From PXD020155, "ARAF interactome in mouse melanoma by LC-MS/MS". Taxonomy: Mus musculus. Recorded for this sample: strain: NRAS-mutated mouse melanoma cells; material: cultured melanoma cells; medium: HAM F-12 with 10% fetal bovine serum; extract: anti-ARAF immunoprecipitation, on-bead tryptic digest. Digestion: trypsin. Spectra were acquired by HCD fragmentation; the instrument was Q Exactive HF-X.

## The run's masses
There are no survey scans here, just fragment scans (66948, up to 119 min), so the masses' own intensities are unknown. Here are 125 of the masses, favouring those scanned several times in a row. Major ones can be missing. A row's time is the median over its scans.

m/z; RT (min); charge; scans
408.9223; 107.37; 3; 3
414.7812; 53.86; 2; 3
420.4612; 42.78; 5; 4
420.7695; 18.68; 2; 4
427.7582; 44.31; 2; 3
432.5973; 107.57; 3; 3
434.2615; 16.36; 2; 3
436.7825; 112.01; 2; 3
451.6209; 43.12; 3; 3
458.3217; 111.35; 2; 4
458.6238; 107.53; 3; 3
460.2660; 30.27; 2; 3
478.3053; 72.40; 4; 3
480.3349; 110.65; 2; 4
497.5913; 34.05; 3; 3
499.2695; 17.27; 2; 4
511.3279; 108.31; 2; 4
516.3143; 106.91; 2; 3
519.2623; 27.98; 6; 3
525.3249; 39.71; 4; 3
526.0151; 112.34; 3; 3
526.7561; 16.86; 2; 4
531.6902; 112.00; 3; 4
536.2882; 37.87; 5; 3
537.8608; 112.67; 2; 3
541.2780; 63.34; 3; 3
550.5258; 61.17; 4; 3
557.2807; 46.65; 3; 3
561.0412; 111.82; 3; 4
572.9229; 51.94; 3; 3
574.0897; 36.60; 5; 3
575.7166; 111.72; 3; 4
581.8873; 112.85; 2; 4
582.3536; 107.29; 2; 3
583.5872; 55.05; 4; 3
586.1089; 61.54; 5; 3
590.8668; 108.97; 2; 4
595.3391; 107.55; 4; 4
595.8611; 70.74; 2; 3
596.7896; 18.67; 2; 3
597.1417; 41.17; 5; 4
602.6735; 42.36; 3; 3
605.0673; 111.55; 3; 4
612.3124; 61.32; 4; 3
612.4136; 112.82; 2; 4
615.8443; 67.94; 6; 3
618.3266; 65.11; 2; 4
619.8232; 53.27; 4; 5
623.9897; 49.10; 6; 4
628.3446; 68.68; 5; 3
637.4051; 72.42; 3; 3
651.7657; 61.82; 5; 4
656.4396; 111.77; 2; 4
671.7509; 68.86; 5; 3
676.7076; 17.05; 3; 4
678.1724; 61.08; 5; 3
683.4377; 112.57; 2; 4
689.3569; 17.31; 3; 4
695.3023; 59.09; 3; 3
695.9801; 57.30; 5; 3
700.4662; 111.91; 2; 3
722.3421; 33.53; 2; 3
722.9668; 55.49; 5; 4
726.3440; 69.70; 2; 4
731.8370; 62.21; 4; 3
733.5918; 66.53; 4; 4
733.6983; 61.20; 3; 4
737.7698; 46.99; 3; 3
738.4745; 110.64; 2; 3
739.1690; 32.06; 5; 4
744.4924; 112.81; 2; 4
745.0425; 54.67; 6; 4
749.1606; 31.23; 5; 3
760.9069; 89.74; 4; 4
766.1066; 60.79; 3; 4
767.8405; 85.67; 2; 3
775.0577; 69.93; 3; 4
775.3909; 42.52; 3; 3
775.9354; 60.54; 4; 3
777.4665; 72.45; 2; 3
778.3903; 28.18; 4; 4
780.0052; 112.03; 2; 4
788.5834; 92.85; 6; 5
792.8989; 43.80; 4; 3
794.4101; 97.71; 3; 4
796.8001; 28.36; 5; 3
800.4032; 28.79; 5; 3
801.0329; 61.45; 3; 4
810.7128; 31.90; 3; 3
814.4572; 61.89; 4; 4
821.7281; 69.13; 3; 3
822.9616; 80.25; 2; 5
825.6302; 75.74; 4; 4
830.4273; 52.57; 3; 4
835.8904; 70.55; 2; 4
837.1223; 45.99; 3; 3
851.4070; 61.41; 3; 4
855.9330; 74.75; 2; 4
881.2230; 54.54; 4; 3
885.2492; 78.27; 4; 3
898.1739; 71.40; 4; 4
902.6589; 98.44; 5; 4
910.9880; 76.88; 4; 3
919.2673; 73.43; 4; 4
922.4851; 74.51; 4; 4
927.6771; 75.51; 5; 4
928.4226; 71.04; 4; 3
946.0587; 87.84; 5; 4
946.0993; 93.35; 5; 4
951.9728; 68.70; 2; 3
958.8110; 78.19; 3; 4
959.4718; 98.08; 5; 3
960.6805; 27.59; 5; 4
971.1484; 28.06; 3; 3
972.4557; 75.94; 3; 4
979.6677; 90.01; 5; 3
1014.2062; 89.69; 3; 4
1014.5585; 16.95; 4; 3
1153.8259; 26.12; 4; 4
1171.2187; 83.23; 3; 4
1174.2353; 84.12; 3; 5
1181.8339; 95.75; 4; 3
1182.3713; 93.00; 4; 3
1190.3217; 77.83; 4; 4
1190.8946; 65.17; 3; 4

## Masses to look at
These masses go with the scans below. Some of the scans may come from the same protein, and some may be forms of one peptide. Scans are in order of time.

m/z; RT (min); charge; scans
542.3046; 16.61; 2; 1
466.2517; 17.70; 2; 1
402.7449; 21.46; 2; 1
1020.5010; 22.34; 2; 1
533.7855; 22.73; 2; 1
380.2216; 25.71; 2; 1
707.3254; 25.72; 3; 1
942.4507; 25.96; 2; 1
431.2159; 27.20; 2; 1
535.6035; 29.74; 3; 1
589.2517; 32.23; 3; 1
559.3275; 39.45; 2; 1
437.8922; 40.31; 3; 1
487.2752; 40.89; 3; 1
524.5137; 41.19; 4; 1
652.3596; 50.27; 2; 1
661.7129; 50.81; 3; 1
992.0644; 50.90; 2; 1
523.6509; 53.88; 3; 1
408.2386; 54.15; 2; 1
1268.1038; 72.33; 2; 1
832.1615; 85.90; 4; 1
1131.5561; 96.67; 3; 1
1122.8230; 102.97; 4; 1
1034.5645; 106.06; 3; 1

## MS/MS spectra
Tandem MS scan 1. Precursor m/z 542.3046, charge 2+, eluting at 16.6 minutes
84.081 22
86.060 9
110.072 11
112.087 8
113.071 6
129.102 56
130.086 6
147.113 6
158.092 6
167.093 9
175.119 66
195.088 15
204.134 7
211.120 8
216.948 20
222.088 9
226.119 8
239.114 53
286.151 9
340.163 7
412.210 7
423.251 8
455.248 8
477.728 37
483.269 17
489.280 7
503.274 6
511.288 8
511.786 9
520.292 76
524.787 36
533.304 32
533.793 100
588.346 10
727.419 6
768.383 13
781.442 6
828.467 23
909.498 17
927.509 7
Interpretation: THTRVSVQR
Estimated probability: 0.99
Interpreted peaks:
* 175.119 = y1
* 489.280 = y4
* 588.346 = y5
* 423.251 = y7^2+
* 239.114 = b2
* 340.163 = b3
* 781.442 = b7
* 909.498 = b8
* 455.248 = b8^2+
* 158.092 = y1-NH3
* 286.151 = y2-NH3
* 727.419 = y6-NH3
* 828.467 = y7-NH3
* 483.269 = y8-NH3^2+
* 211.120 = a2
* 533.304 = p-H2O^2+
* 533.793 = p-NH3^2+
* 110.072 = Imm-H
* 112.087 = Imm-R-NH3

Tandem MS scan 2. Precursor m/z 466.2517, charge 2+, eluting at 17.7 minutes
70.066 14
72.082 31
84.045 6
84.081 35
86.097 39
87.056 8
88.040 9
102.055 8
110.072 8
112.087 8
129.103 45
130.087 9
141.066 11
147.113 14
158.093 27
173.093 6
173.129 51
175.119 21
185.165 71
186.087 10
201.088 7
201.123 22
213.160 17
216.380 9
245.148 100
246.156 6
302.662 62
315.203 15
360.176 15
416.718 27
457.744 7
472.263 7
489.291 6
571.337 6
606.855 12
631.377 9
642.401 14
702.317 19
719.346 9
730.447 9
Interpretation: VIDDSRAR
Estimated probability: 0.99
Interpreted peaks:
* 175.119 = y1
* 246.156 = y2
* 489.291 = y4
* 245.148 = y4^2+
* 302.662 = y5^2+
* 719.346 = y6
* 360.176 = y6^2+
* 416.718 = y7^2+
* 213.160 = b2
* 158.093 = y1-NH3
* 472.263 = y4-NH3
* 702.317 = y6-NH3
* 185.165 = a2
* 72.082 = Imm-V
* 86.097 = Imm-L/I
* 88.040 = Imm-D
* 112.087 = Imm-R-NH3

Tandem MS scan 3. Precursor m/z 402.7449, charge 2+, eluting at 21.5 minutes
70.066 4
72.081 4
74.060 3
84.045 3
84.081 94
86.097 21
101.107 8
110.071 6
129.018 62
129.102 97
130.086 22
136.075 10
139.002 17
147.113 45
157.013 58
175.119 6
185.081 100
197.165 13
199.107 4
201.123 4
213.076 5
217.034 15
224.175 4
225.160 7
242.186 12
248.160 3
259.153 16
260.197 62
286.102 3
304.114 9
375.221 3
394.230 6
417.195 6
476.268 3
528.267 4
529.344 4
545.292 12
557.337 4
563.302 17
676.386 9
Interpretation: KLSTDLK
Estimated probability: 0.99
Interpreted peaks:
* 147.113 = y1
* 260.197 = y2
* 375.221 = y3
* 476.268 = y4
* 563.302 = y5
* 676.386 = y6
* 242.186 = b2
* 545.292 = b5
* 129.102 = y1-H2O
* 130.086 = y1-NH3
* 224.175 = b2-H2O
* 225.160 = b2-NH3
* 528.267 = b5-NH3
* 101.107 = a1
* 394.230 = p-NH3^2+
* 286.102 = STD-H2O internal
* 304.114 = STD internal
* 417.195 = LSTD internal
* 74.060 = Imm-T
* 84.081 = Imm-K-NH3
* 86.097 = Imm-L/I

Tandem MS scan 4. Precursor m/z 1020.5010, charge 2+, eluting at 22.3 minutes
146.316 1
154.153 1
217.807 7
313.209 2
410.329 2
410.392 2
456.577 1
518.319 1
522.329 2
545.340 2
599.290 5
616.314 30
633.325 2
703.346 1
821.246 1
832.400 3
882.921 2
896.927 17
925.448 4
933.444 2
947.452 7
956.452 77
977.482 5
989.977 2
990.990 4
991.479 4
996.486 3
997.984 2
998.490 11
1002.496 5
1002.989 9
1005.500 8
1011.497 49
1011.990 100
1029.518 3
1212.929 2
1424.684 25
Interpretation: RRSTDSSSSVSGSLQQETK
Estimated probability: 0.90
Interpreted peaks:
* 633.325 = y5
* 977.482 = y9
* 1424.684 = y14
* 313.209 = b2
* 616.314 = b5
* 703.346 = b6
* 832.400 = b16^2+
* 896.927 = b17^2+
* 947.452 = b18^2+
* 933.444 = y18-H2O^2+
* 599.290 = b5-NH3
* 1011.497 = p-H2O^2+
* 1011.990 = p-NH3^2+

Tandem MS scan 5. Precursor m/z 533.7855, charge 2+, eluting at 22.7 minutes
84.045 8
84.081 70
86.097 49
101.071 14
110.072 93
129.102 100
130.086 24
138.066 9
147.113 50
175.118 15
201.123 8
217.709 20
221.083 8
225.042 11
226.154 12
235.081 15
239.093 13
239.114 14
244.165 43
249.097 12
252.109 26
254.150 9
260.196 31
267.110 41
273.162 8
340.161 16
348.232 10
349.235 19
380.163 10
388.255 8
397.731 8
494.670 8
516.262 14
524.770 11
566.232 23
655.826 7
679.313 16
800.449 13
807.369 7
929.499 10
Interpretation: HEANNLQLK
Estimated probability: 0.99
Interpreted peaks:
* 147.113 = y1
* 260.196 = y2
* 388.255 = y3
* 800.449 = y7
* 929.499 = y8
* 267.110 = b2
* 566.232 = b5
* 679.313 = b6
* 340.161 = b6^2+
* 807.369 = b7
* 129.102 = y1-H2O
* 130.086 = y1-NH3
* 249.097 = b2-H2O
* 239.114 = a2
* 524.770 = p-H2O^2+
* 84.045 = Imm-E-H2O
* 84.081 = Imm-K-NH3
* 86.097 = Imm-L/I
* 101.071 = Imm-Q
* 110.072 = Imm-H

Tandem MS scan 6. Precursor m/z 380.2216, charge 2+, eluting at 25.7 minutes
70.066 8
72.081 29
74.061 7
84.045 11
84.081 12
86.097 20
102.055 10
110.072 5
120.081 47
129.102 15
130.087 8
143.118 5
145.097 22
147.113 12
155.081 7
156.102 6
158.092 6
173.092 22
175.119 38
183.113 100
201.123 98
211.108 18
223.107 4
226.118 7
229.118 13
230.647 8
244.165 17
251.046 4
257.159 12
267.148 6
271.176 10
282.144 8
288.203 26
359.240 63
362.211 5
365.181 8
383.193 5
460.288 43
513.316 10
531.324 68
Interpretation: EVATAIR
Estimated probability: 0.85
Other candidates: something unlisted [0.15]
Interpreted peaks:
* 175.119 = y1
* 288.203 = y2
* 359.240 = y3
* 460.288 = y4
* 230.647 = y4^2+
* 531.324 = y5
* 229.118 = b2
* 158.092 = y1-NH3
* 271.176 = y2-NH3
* 513.316 = y5-H2O
* 257.159 = y5-H2O^2+
* 211.108 = b2-H2O
* 282.144 = b3-H2O
* 383.193 = b4-H2O
* 102.055 = a1
* 201.123 = a2
* 145.097 = AT-CO internal
* 155.081 = AT-H2O internal
* 173.092 = AT internal
* 72.081 = Imm-V
* 74.061 = Imm-T
* 84.045 = Imm-E-H2O
* 86.097 = Imm-L/I

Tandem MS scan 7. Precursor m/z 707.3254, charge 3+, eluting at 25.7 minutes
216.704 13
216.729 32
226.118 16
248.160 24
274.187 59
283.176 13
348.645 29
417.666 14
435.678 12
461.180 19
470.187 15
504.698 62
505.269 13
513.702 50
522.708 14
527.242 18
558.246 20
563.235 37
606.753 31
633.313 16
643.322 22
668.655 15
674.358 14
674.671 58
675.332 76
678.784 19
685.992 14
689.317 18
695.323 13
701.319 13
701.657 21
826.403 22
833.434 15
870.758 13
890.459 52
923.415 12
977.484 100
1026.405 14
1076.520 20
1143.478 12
Interpretation: RRS(+79.97)TDSSSSVSGSLQQETK
Estimated probability: 0.55
Other candidates: RRST(+79.97)DSSSSVSGSLQQETK [0.20]; RRSTDSS(+79.97)SSVSGSLQQETK [0.10]; RRSTDS(+79.97)SSSVSGSLQQETK [0.10]
Interpreted peaks, taking the likeliest candidate:
* 248.160 = y2
* 633.313 = y5
* 833.434 = y7
* 890.459 = y8
* 977.484 = y9
* 348.645 = b5^2+
* 435.678 = b7^2+
* 522.708 = b9^2+
* 1143.478 = b10
* 470.187 = b8-H2O^2+
* 1026.405 = b9-H2O
* 513.702 = b9-H2O^2+
* 606.753 = b11-H2O^2+
* 678.784 = b13-H2O^2+
* 674.671 = p-H3PO4^3+
* 701.319 = p-H2O^3+
* 701.657 = p-NH3^3+

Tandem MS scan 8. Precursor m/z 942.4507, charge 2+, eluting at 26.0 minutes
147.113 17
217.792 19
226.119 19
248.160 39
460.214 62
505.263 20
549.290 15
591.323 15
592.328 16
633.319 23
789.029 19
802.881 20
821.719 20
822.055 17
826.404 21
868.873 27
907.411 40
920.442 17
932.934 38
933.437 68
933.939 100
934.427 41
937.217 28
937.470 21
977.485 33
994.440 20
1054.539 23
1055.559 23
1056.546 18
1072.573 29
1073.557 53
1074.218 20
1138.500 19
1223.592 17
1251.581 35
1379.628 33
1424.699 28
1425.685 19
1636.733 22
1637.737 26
Against scan 4, this peptide measures about 156.10 Da lighter. Recurring here: scan 4's y5, y9 and y14. Moved by the same mass: scan 4's b5 to 460.214 (b4 here).
Interpretation: RSTDSSSSVSGSLQQETK
Estimated probability: 0.90
Interpreted peaks:
* 147.113 = y1
* 248.160 = y2
* 505.263 = y4
* 633.319 = y5
* 977.485 = y9
* 1424.699 = y14
* 460.214 = b4
* 907.411 = b9
* 994.440 = b10
* 1138.500 = b12
* 1251.581 = b13
* 1379.628 = b14
* 1636.733 = b16
* 1223.592 = a13
* 933.437 = p-H2O^2+
* 933.939 = p-NH3^2+
* 1637.737 = b16 13C

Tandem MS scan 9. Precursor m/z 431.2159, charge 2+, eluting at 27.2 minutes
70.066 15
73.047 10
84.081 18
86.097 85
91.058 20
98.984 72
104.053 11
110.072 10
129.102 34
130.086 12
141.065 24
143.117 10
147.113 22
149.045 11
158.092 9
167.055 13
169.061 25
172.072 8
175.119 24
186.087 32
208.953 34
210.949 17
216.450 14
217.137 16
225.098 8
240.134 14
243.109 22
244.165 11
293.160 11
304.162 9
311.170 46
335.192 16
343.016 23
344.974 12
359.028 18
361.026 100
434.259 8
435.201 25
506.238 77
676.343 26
Interpretation: ANGLAMER
Estimated probability: 0.99
Interpreted peaks:
* 175.119 = y1
* 304.162 = y2
* 435.201 = y3
* 506.238 = y4
* 676.343 = y6
* 186.087 = b2
* 243.109 = b3
* 169.061 = b2-NH3
* 225.098 = b3-H2O
* 158.092 = a2
* 86.097 = Imm-L/I
* 104.053 = Imm-M

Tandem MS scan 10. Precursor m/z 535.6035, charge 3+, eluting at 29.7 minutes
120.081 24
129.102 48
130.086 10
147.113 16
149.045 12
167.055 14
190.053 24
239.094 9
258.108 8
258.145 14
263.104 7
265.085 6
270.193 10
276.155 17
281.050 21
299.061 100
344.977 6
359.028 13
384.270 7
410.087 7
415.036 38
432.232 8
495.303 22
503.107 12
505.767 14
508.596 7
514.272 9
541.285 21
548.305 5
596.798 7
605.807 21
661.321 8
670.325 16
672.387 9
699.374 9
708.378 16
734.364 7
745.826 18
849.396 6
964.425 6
Interpretation: (+42.01)-M(+15.99)EQVNELKEKGNK
Estimated probability: 0.55
Other candidates: EETPEVTKTSQVEK [0.05]; something unlisted [0.40]
Interpreted peaks, taking the likeliest candidate:
* 147.113 = y1
* 708.378 = y12^2+
* 190.053 = b1
* 129.102 = y1-H2O
* 130.086 = y1-NH3
* 699.374 = y12-H2O^2+
* 514.272 = p-CH4SO^3+

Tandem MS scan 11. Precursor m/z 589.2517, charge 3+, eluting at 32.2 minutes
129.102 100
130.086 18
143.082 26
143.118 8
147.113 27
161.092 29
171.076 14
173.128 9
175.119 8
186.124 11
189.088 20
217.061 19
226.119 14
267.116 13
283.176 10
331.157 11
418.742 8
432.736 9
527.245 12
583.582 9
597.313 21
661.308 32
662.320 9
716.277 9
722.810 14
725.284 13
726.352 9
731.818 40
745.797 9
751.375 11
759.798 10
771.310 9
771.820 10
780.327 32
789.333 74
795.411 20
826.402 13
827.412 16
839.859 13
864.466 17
Interpretation: STDSSSSVSGSLQQETK and a calcium ion in place of two protons (+37.947 Da), position not fixed by the fragments
Estimated probability: 0.40
Other candidates: something unlisted [0.60]
Interpreted peaks:
* 147.113 = y1
* 731.818 = y14^2+
* 789.333 = y15^2+
* 839.859 = y16^2+
* 189.088 = b2
* 129.102 = y1-H2O
* 130.086 = y1-NH3
* 722.810 = y14-H2O^2+
* 780.327 = y15-H2O^2+
* 171.076 = b2-H2O
* 161.092 = a2
* 583.582 = p-NH3^3+

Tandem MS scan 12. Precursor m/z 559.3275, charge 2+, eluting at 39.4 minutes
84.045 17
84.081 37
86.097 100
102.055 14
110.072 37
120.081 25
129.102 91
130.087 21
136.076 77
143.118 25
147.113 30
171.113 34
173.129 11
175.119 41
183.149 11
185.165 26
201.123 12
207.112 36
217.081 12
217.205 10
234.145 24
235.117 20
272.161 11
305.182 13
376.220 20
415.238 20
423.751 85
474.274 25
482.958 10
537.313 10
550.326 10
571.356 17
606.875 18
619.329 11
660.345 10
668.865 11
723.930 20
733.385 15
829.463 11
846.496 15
Interpretation: GLTPLAYARR
Estimated probability: 0.90
Interpreted peaks:
* 175.119 = y1
* 846.496 = y7
* 423.751 = y7^2+
* 474.274 = y8^2+
* 171.113 = b2
* 272.161 = b3
* 619.329 = y5-NH3
* 829.463 = y7-NH3
* 415.238 = y7-NH3^2+
* 143.118 = a2
* 550.326 = p-H2O^2+
* 86.097 = Imm-L/I
* 136.076 = Imm-Y

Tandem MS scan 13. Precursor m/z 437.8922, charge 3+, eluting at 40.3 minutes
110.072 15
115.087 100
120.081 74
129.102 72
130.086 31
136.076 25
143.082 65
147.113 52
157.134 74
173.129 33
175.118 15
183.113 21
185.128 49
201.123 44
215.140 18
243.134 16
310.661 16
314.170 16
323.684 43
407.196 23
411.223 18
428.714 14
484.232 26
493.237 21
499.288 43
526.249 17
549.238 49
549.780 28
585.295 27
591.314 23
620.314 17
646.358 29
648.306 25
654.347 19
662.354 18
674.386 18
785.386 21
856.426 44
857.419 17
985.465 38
Interpretation: AAALEAMKDYTK
Estimated probability: 0.99
Interpreted peaks:
* 147.113 = y1
* 411.223 = y3
* 526.249 = y4
* 654.347 = y5
* 785.386 = y6
* 856.426 = y7
* 428.714 = y7^2+
* 985.465 = y8
* 493.237 = y8^2+
* 549.780 = y9^2+
* 585.295 = y10^2+
* 143.082 = b2
* 129.102 = y1-H2O
* 130.086 = y1-NH3
* 484.232 = y8-H2O^2+
* 115.087 = a2
* 157.134 = AL-CO internal
* 185.128 = AL internal
* 215.140 = LE-CO internal
* 243.134 = LE internal
* 314.170 = ALE internal
* 136.076 = Imm-Y

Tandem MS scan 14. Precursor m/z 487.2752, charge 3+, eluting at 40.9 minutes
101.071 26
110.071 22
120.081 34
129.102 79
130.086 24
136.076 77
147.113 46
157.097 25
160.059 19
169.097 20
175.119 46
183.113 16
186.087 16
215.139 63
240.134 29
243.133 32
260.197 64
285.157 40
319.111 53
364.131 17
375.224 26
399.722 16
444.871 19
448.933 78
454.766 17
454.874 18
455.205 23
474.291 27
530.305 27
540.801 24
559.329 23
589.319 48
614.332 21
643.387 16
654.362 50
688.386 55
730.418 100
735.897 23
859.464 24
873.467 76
Interpretation: DARGLTPLAYARR
Estimated probability: 0.90
Interpreted peaks:
* 175.119 = y1
* 375.224 = y6^2+
* 559.329 = y10^2+
* 448.933 = y12^3+
* 614.332 = b6
* 136.076 = Imm-Y

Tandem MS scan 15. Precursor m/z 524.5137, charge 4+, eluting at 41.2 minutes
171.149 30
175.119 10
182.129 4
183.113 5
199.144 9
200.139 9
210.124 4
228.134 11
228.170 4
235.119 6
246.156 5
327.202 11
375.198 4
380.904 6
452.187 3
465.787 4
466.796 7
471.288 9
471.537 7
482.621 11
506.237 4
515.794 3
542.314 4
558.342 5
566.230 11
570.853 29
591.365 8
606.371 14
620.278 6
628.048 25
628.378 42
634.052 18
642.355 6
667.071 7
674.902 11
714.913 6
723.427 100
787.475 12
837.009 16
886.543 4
Interpretation: HEANNLQLKEGLQNMEAR
Estimated probability: 0.90
Interpreted peaks:
* 175.119 = y1
* 246.156 = y2
* 375.198 = y3
* 506.237 = y4
* 620.278 = y5
* 452.187 = b4
* 566.230 = b5

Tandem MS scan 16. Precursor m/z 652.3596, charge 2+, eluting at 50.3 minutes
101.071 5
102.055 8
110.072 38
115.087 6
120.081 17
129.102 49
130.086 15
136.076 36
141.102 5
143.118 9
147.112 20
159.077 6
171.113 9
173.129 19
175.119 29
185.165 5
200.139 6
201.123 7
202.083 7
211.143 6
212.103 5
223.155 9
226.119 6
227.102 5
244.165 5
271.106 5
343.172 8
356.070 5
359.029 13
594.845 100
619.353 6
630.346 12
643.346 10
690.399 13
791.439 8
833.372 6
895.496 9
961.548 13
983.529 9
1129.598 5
Interpretation: DARGLTPLAYAR
Estimated probability: 0.99
Interpreted peaks:
* 175.119 = y1
* 791.439 = y7
* 961.548 = y9
* 594.845 = y11^2+
* 343.172 = b3
* 895.496 = b9
* 1129.598 = b11
* 159.077 = a2
* 143.118 = GL-CO internal
* 171.113 = GL internal
* 211.143 = PL internal
* 136.076 = Imm-Y

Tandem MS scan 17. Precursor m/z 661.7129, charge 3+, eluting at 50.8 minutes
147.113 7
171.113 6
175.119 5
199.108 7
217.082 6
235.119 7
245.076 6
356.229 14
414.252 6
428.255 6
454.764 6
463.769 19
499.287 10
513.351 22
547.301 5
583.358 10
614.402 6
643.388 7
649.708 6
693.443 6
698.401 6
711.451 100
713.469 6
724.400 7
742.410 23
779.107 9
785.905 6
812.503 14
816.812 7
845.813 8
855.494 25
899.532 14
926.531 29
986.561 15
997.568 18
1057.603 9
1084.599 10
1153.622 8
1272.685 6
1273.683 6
Interpretation: ELRIETIAASSTPTPIRK
Estimated probability: 0.99
Interpreted peaks:
* 147.113 = y1
* 513.351 = y4
* 614.402 = y5
* 711.451 = y6
* 356.229 = y6^2+
* 812.503 = y7
* 899.532 = y8
* 986.561 = y9
* 1057.603 = y10
* 742.410 = b6
* 855.494 = b7
* 428.255 = b7^2+
* 926.531 = b8
* 463.769 = b8^2+
* 997.568 = b9
* 499.287 = b9^2+
* 1084.599 = b10
* 1272.685 = b12
* 693.443 = y6-H2O
* 724.400 = b6-H2O
* 454.764 = b8-H2O^2+
* 1153.622 = b11-H2O
* 171.113 = TP-CO internal
* 199.108 = TP internal
* 1273.683 = b12 13C

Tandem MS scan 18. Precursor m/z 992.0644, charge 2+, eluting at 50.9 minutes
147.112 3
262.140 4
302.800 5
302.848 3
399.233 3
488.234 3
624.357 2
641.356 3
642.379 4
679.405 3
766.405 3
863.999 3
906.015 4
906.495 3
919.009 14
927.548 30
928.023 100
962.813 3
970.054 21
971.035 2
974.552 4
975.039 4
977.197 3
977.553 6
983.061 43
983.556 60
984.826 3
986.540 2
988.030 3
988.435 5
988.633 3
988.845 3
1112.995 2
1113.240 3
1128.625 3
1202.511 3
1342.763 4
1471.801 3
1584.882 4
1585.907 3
Interpretation: ELRIETIAASSTPTPIRK
Estimated probability: 0.90
Interpreted peaks:
* 147.112 = y1
* 1128.625 = y11
* 1342.763 = y13
* 1471.801 = y14
* 1584.882 = y15
* 927.548 = y17^2+
* 399.233 = b3
* 641.356 = b5
* 919.009 = b17^2+
* 983.061 = p-H2O^2+
* 983.556 = p-NH3^2+

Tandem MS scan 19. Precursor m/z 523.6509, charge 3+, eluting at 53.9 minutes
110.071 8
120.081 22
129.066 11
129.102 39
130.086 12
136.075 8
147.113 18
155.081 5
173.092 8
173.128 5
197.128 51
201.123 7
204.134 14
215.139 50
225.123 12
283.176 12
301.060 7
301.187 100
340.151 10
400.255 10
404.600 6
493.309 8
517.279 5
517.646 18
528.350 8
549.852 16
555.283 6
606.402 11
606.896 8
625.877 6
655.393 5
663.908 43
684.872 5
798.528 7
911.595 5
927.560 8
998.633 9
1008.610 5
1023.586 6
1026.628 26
Interpretation: EIDLLRTTVKVPGK
Estimated probability: 0.99
Interpreted peaks:
* 147.113 = y1
* 204.134 = y2
* 301.187 = y3
* 400.255 = y4
* 528.350 = y5
* 493.309 = y9^2+
* 549.852 = y10^2+
* 404.600 = y11^3+
* 663.908 = y12^2+
* 129.102 = y1-H2O
* 130.086 = y1-NH3
* 283.176 = y3-H2O
* 655.393 = y12-NH3^2+
* 225.123 = b2-H2O
* 340.151 = b3-H2O
* 1023.586 = b9-H2O
* 625.877 = b11-H2O^2+
* 215.139 = a2
* 517.646 = p-H2O^3+
* 155.081 = PG internal
* 173.128 = TV-CO internal
* 197.128 = VP internal
* 201.123 = TV internal

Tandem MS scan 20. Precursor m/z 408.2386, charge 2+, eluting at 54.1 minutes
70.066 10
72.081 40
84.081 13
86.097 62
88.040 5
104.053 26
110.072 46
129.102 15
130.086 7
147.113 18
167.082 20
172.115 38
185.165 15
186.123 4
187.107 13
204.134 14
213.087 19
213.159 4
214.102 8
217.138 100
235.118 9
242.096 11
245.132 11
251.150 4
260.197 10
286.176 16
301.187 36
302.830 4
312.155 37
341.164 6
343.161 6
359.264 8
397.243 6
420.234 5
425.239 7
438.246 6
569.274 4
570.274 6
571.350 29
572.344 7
Interpretation: MLPDVLK
Estimated probability: 0.98
Interpreted peaks:
* 147.113 = y1
* 260.197 = y2
* 359.264 = y3
* 571.350 = y5
* 286.176 = y5^2+
* 245.132 = b2
* 129.102 = y1-H2O
* 130.086 = y1-NH3
* 217.138 = a2
* 185.165 = VL-CO internal
* 213.087 = PD internal
* 213.159 = VL internal
* 312.155 = PDV internal
* 425.239 = LPDV internal
* 70.066 = Imm-P
* 72.081 = Imm-V
* 84.081 = Imm-K-NH3
* 86.097 = Imm-L/I
* 88.040 = Imm-D
* 104.053 = Imm-M

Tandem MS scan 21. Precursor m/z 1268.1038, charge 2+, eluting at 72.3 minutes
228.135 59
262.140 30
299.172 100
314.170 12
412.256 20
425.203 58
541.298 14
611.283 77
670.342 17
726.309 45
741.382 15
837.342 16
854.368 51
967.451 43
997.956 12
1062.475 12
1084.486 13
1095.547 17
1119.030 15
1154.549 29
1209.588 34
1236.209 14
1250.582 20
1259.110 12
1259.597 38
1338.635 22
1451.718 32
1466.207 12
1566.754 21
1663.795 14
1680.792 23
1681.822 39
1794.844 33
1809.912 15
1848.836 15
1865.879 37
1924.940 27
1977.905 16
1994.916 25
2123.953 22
Interpretation: VQALEEANNDLENKIQDWYDK
Estimated probability: 0.99
Interpreted peaks:
* 262.140 = y2
* 425.203 = y3
* 611.283 = y4
* 726.309 = y5
* 854.368 = y6
* 967.451 = y7
* 1095.547 = y8
* 1209.588 = y9
* 1338.635 = y10
* 1451.718 = y11
* 1566.754 = y12
* 1680.792 = y13
* 1794.844 = y14
* 1865.879 = y15
* 1994.916 = y16
* 997.956 = y16^2+
* 2123.953 = y17
* 1062.475 = y17^2+
* 1119.030 = y18^2+
* 1154.549 = y19^2+
* 228.135 = b2
* 299.172 = b3
* 412.256 = b4
* 541.298 = b5
* 670.342 = b6
* 741.382 = b7
* 1084.486 = b10
* 1681.822 = b15
* 1809.912 = b16
* 1924.940 = b17
* 837.342 = y6-NH3
* 1848.836 = y15-NH3
* 1977.905 = y16-NH3
* 1259.110 = p-H2O^2+
* 1259.597 = p-NH3^2+
* 314.170 = ALE internal

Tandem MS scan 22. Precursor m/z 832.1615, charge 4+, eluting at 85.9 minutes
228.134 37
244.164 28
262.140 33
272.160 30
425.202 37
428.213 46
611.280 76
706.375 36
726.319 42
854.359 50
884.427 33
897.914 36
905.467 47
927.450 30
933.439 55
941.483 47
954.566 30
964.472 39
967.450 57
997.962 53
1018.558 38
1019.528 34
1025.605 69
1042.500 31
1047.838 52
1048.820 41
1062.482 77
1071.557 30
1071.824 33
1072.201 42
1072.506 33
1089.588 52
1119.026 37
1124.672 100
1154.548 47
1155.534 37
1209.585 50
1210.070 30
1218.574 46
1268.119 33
Compared with scan 21, this peptide measures about 790.42 Da heavier. Shared peaks include scan 21's y5, y6, y7, y9, y16^2+, y17^2+, y18^2+ and y19^2+. Shifted by that mass: that scan's b2 to 1018.558 (b9 here), b3 to 1089.588 (b10 here).
Interpretation: LASYLDKVQALEEANNDLENKIQDWYDK
Estimated probability: 0.99
Interpreted peaks:
* 262.140 = y2
* 425.202 = y3
* 611.280 = y4
* 726.319 = y5
* 854.359 = y6
* 967.450 = y7
* 1209.585 = y9
* 897.914 = y14^2+
* 933.439 = y15^2+
* 997.962 = y16^2+
* 1062.482 = y17^2+
* 1119.026 = y18^2+
* 1154.548 = y19^2+
* 1218.574 = y20^2+
* 1268.119 = y21^2+
* 964.472 = y24^3+
* 1047.838 = y26^3+
* 272.160 = b3
* 1018.558 = b9
* 1089.588 = b10
* 1210.070 = y20-NH3^2+
* 244.164 = a3
* 228.134 = VQ internal

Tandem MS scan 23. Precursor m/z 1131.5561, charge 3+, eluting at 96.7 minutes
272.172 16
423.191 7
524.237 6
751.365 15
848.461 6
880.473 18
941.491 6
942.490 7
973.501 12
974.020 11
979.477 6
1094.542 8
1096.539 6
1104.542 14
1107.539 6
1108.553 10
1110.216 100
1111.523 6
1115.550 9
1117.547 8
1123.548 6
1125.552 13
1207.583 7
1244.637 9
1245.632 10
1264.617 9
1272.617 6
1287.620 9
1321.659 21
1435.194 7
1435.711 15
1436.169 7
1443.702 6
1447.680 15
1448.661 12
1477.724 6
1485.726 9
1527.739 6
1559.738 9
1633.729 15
Interpretation: FEMEQNLRQGVDADINGLRQVLDNLTM(+15.99)EK
Estimated probability: 0.60
Other candidates: something unlisted [0.40]
Interpreted peaks:
* 423.191 = y3
* 524.237 = y4
* 751.365 = y6
* 979.477 = y8
* 880.473 = y15^2+
* 973.501 = y17^2+
* 1447.680 = b12
* 1633.729 = b14
* 1207.583 = b21^2+
* 1321.659 = b23^2+
* 1435.194 = b25^2+
* 1485.726 = b26^2+
* 1125.552 = p-H2O^3+

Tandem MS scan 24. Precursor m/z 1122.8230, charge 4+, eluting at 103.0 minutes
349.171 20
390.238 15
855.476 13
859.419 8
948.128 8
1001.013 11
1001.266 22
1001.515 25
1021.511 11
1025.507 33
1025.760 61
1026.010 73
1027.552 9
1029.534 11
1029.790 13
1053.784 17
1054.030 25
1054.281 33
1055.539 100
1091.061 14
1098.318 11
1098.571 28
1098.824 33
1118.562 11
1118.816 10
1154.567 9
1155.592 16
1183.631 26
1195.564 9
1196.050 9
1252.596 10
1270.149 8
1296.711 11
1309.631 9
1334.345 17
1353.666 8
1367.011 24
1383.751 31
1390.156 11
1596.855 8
Interpretation: YLLPS(+79.97)LEKELFLAEHSDLEEGGLDLNVSLKPVSFYISDK
Estimated probability: 0.40
Other candidates: YLLPSLEKELFLAEHS(+79.97)DLEEGGLDLNVSLKPVSFYISDK [0.35]; something unlisted [0.25]
Interpreted peaks, taking the likeliest candidate:
* 349.171 = y3
* 859.419 = y7
* 1055.539 = y9
* 1183.631 = y10
* 1296.711 = y11
* 1383.751 = y12
* 1596.855 = y14
* 855.476 = y15^2+
* 1155.592 = y21^2+
* 1367.011 = y36^3+
* 1025.507 = y36^4+
* 1053.784 = y37^4+
* 390.238 = b3
* 1154.567 = b19^2+
* 1390.156 = b24^2+
* 1098.318 = p-H3PO4^4+
* 1118.562 = p-NH3^4+
* 1025.760 = y36^4+ 13C
* 1026.010 = y36^4+ 13C2
* 1054.030 = y37^4+ 13C
* 1054.281 = y37^4+ 13C2
* 1098.571 = p-H3PO4^4+ 13C
* 1098.824 = p-H3PO4^4+ 13C2
* 1118.816 = p-NH3^4+ 13C

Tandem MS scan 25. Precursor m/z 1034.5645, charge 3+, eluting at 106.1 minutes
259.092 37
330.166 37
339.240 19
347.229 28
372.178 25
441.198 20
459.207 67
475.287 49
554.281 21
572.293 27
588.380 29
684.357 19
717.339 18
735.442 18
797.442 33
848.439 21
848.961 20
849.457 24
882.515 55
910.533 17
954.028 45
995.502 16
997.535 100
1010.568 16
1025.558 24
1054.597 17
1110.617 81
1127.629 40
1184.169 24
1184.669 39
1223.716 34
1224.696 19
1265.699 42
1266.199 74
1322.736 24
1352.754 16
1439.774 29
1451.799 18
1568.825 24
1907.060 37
Interpretation: SLEEIYLFSLPIKESEIIDFFLGASLK
Estimated probability: 0.99
Interpreted peaks:
* 347.229 = y3
* 475.287 = y5
* 588.380 = y6
* 735.442 = y7
* 882.515 = y8
* 997.535 = y9
* 1110.617 = y10
* 1223.716 = y11
* 1352.754 = y12
* 1439.774 = y13
* 1568.825 = y14
* 848.961 = y15^2+
* 1907.060 = y17
* 954.028 = y17^2+
* 1010.568 = y18^2+
* 1127.629 = y20^2+
* 1184.169 = y21^2+
* 1265.699 = y22^2+
* 330.166 = b3
* 459.207 = b4
* 572.293 = b5
* 848.439 = b7
* 995.502 = b8
* 441.198 = b4-H2O
* 554.281 = b5-H2O
* 717.339 = b6-H2O
* 259.092 = EE internal
* 339.240 = PIK internal
* 372.178 = LEE internal
* 684.357 = PIKESE internal
* 849.457 = y15^2+ 13C
* 1184.669 = y21^2+ 13C
* 1266.199 = y22^2+ 13C

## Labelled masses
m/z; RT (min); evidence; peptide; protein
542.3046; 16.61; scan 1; THTRVSVQR; Rps2
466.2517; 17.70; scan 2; VIDDSRAR; Agap3
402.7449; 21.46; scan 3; KLSTDLK; Agap3
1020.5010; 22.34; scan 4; RRSTDSSSSVSGSLQQETK; Caap1
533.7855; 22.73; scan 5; HEANNLQLK; Stip1
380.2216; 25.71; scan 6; EVATAIR; Rps2
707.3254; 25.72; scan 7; RRS(+79.97)TDSSSSVSGSLQQETK (site uncertain); Caap1
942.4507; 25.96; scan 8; RSTDSSSSVSGSLQQETK; Caap1
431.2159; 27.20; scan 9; ANGLAMER; Agap3
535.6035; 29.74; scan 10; (+42.01)-M(+15.99)EQVNELKEKGNK (uncertain); Stip1, if the peptide is right
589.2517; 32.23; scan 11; STDSSSSVSGSLQQETK plus a calcium ion in place of two protons (+37.947 Da), site not determined (only a guess); Caap1, if the peptide is right
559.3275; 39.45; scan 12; GLTPLAYARR; Agap3
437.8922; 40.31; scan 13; AAALEAMKDYTK; Stip1
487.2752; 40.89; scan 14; DARGLTPLAYARR; Agap3
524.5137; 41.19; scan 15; HEANNLQLKEGLQNMEAR; Stip1
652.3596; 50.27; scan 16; DARGLTPLAYAR; Agap3
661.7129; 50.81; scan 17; ELRIETIAASSTPTPIRK; Agap3
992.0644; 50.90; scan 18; ELRIETIAASSTPTPIRK; Agap3
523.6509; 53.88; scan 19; EIDLLRTTVKVPGK; Agap3 (or a close relative)
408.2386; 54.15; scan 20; MLPDVLK; Caap1
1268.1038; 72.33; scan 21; VQALEEANNDLENKIQDWYDK; KRT9 of Homo sapiens (or a close relative), a contaminant
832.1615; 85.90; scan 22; LASYLDKVQALEEANNDLENKIQDWYDK; KRT9 of Homo sapiens (or a close relative), a contaminant
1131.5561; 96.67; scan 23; FEMEQNLRQGVDADINGLRQVLDNLTM(+15.99)EK (uncertain); KRT9 of Homo sapiens (or a close relative), a contaminant, if the peptide is right
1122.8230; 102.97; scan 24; YLLPS(+79.97)LEKELFLAEHSDLEEGGLDLNVSLKPVSFYISDK (only a guess); Caap1, if the peptide is right
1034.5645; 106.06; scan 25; SLEEIYLFSLPIKESEIIDFFLGASLK; Rps2

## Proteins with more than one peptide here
- Scans 1, 6 and 25: 3 peptides of Small ribosomal subunit protein uS5 (Rps2, P25444). These scans cover residues 77-103, 146-152 and 276-284 of its 293 residues.
- Scans 2, 3, 9, 12, 14, 16, 17, 18 and 19: 8 peptides of Arf-GAP with GTPase, ANK repeat and PH domain-containing protein 3 (Agap3, Q8VHH5). These scans cover residues 244-258, 348-365, 451-464, 481-488 and 851-863 of its 910 residues. 1 of the peptides could also come from a close relative.
- Scans 4, 7, 8 and 20: 3 peptides of Caspase activity and apoptosis inhibitor 1 (Caap1, Q8VDY9). These scans cover residues 66-84 and 142-148 of its 356 residues. Scans 11 and 24 may belong here too.
- Scans 5, 13 and 15: 3 peptides of Stress-induced-phosphoprotein 1 (Stip1, Q60864). These scans cover residues 101-118 and 435-446 of its 543 residues. Scan 10 may belong here too.
- Scans 21 and 22: 2 peptides of Keratin, type I cytoskeletal 9 (KRT9, P35527, Homo sapiens), a common contaminant. These scans cover residues 164-191 of its 623 residues. Scan 23 may belong here too.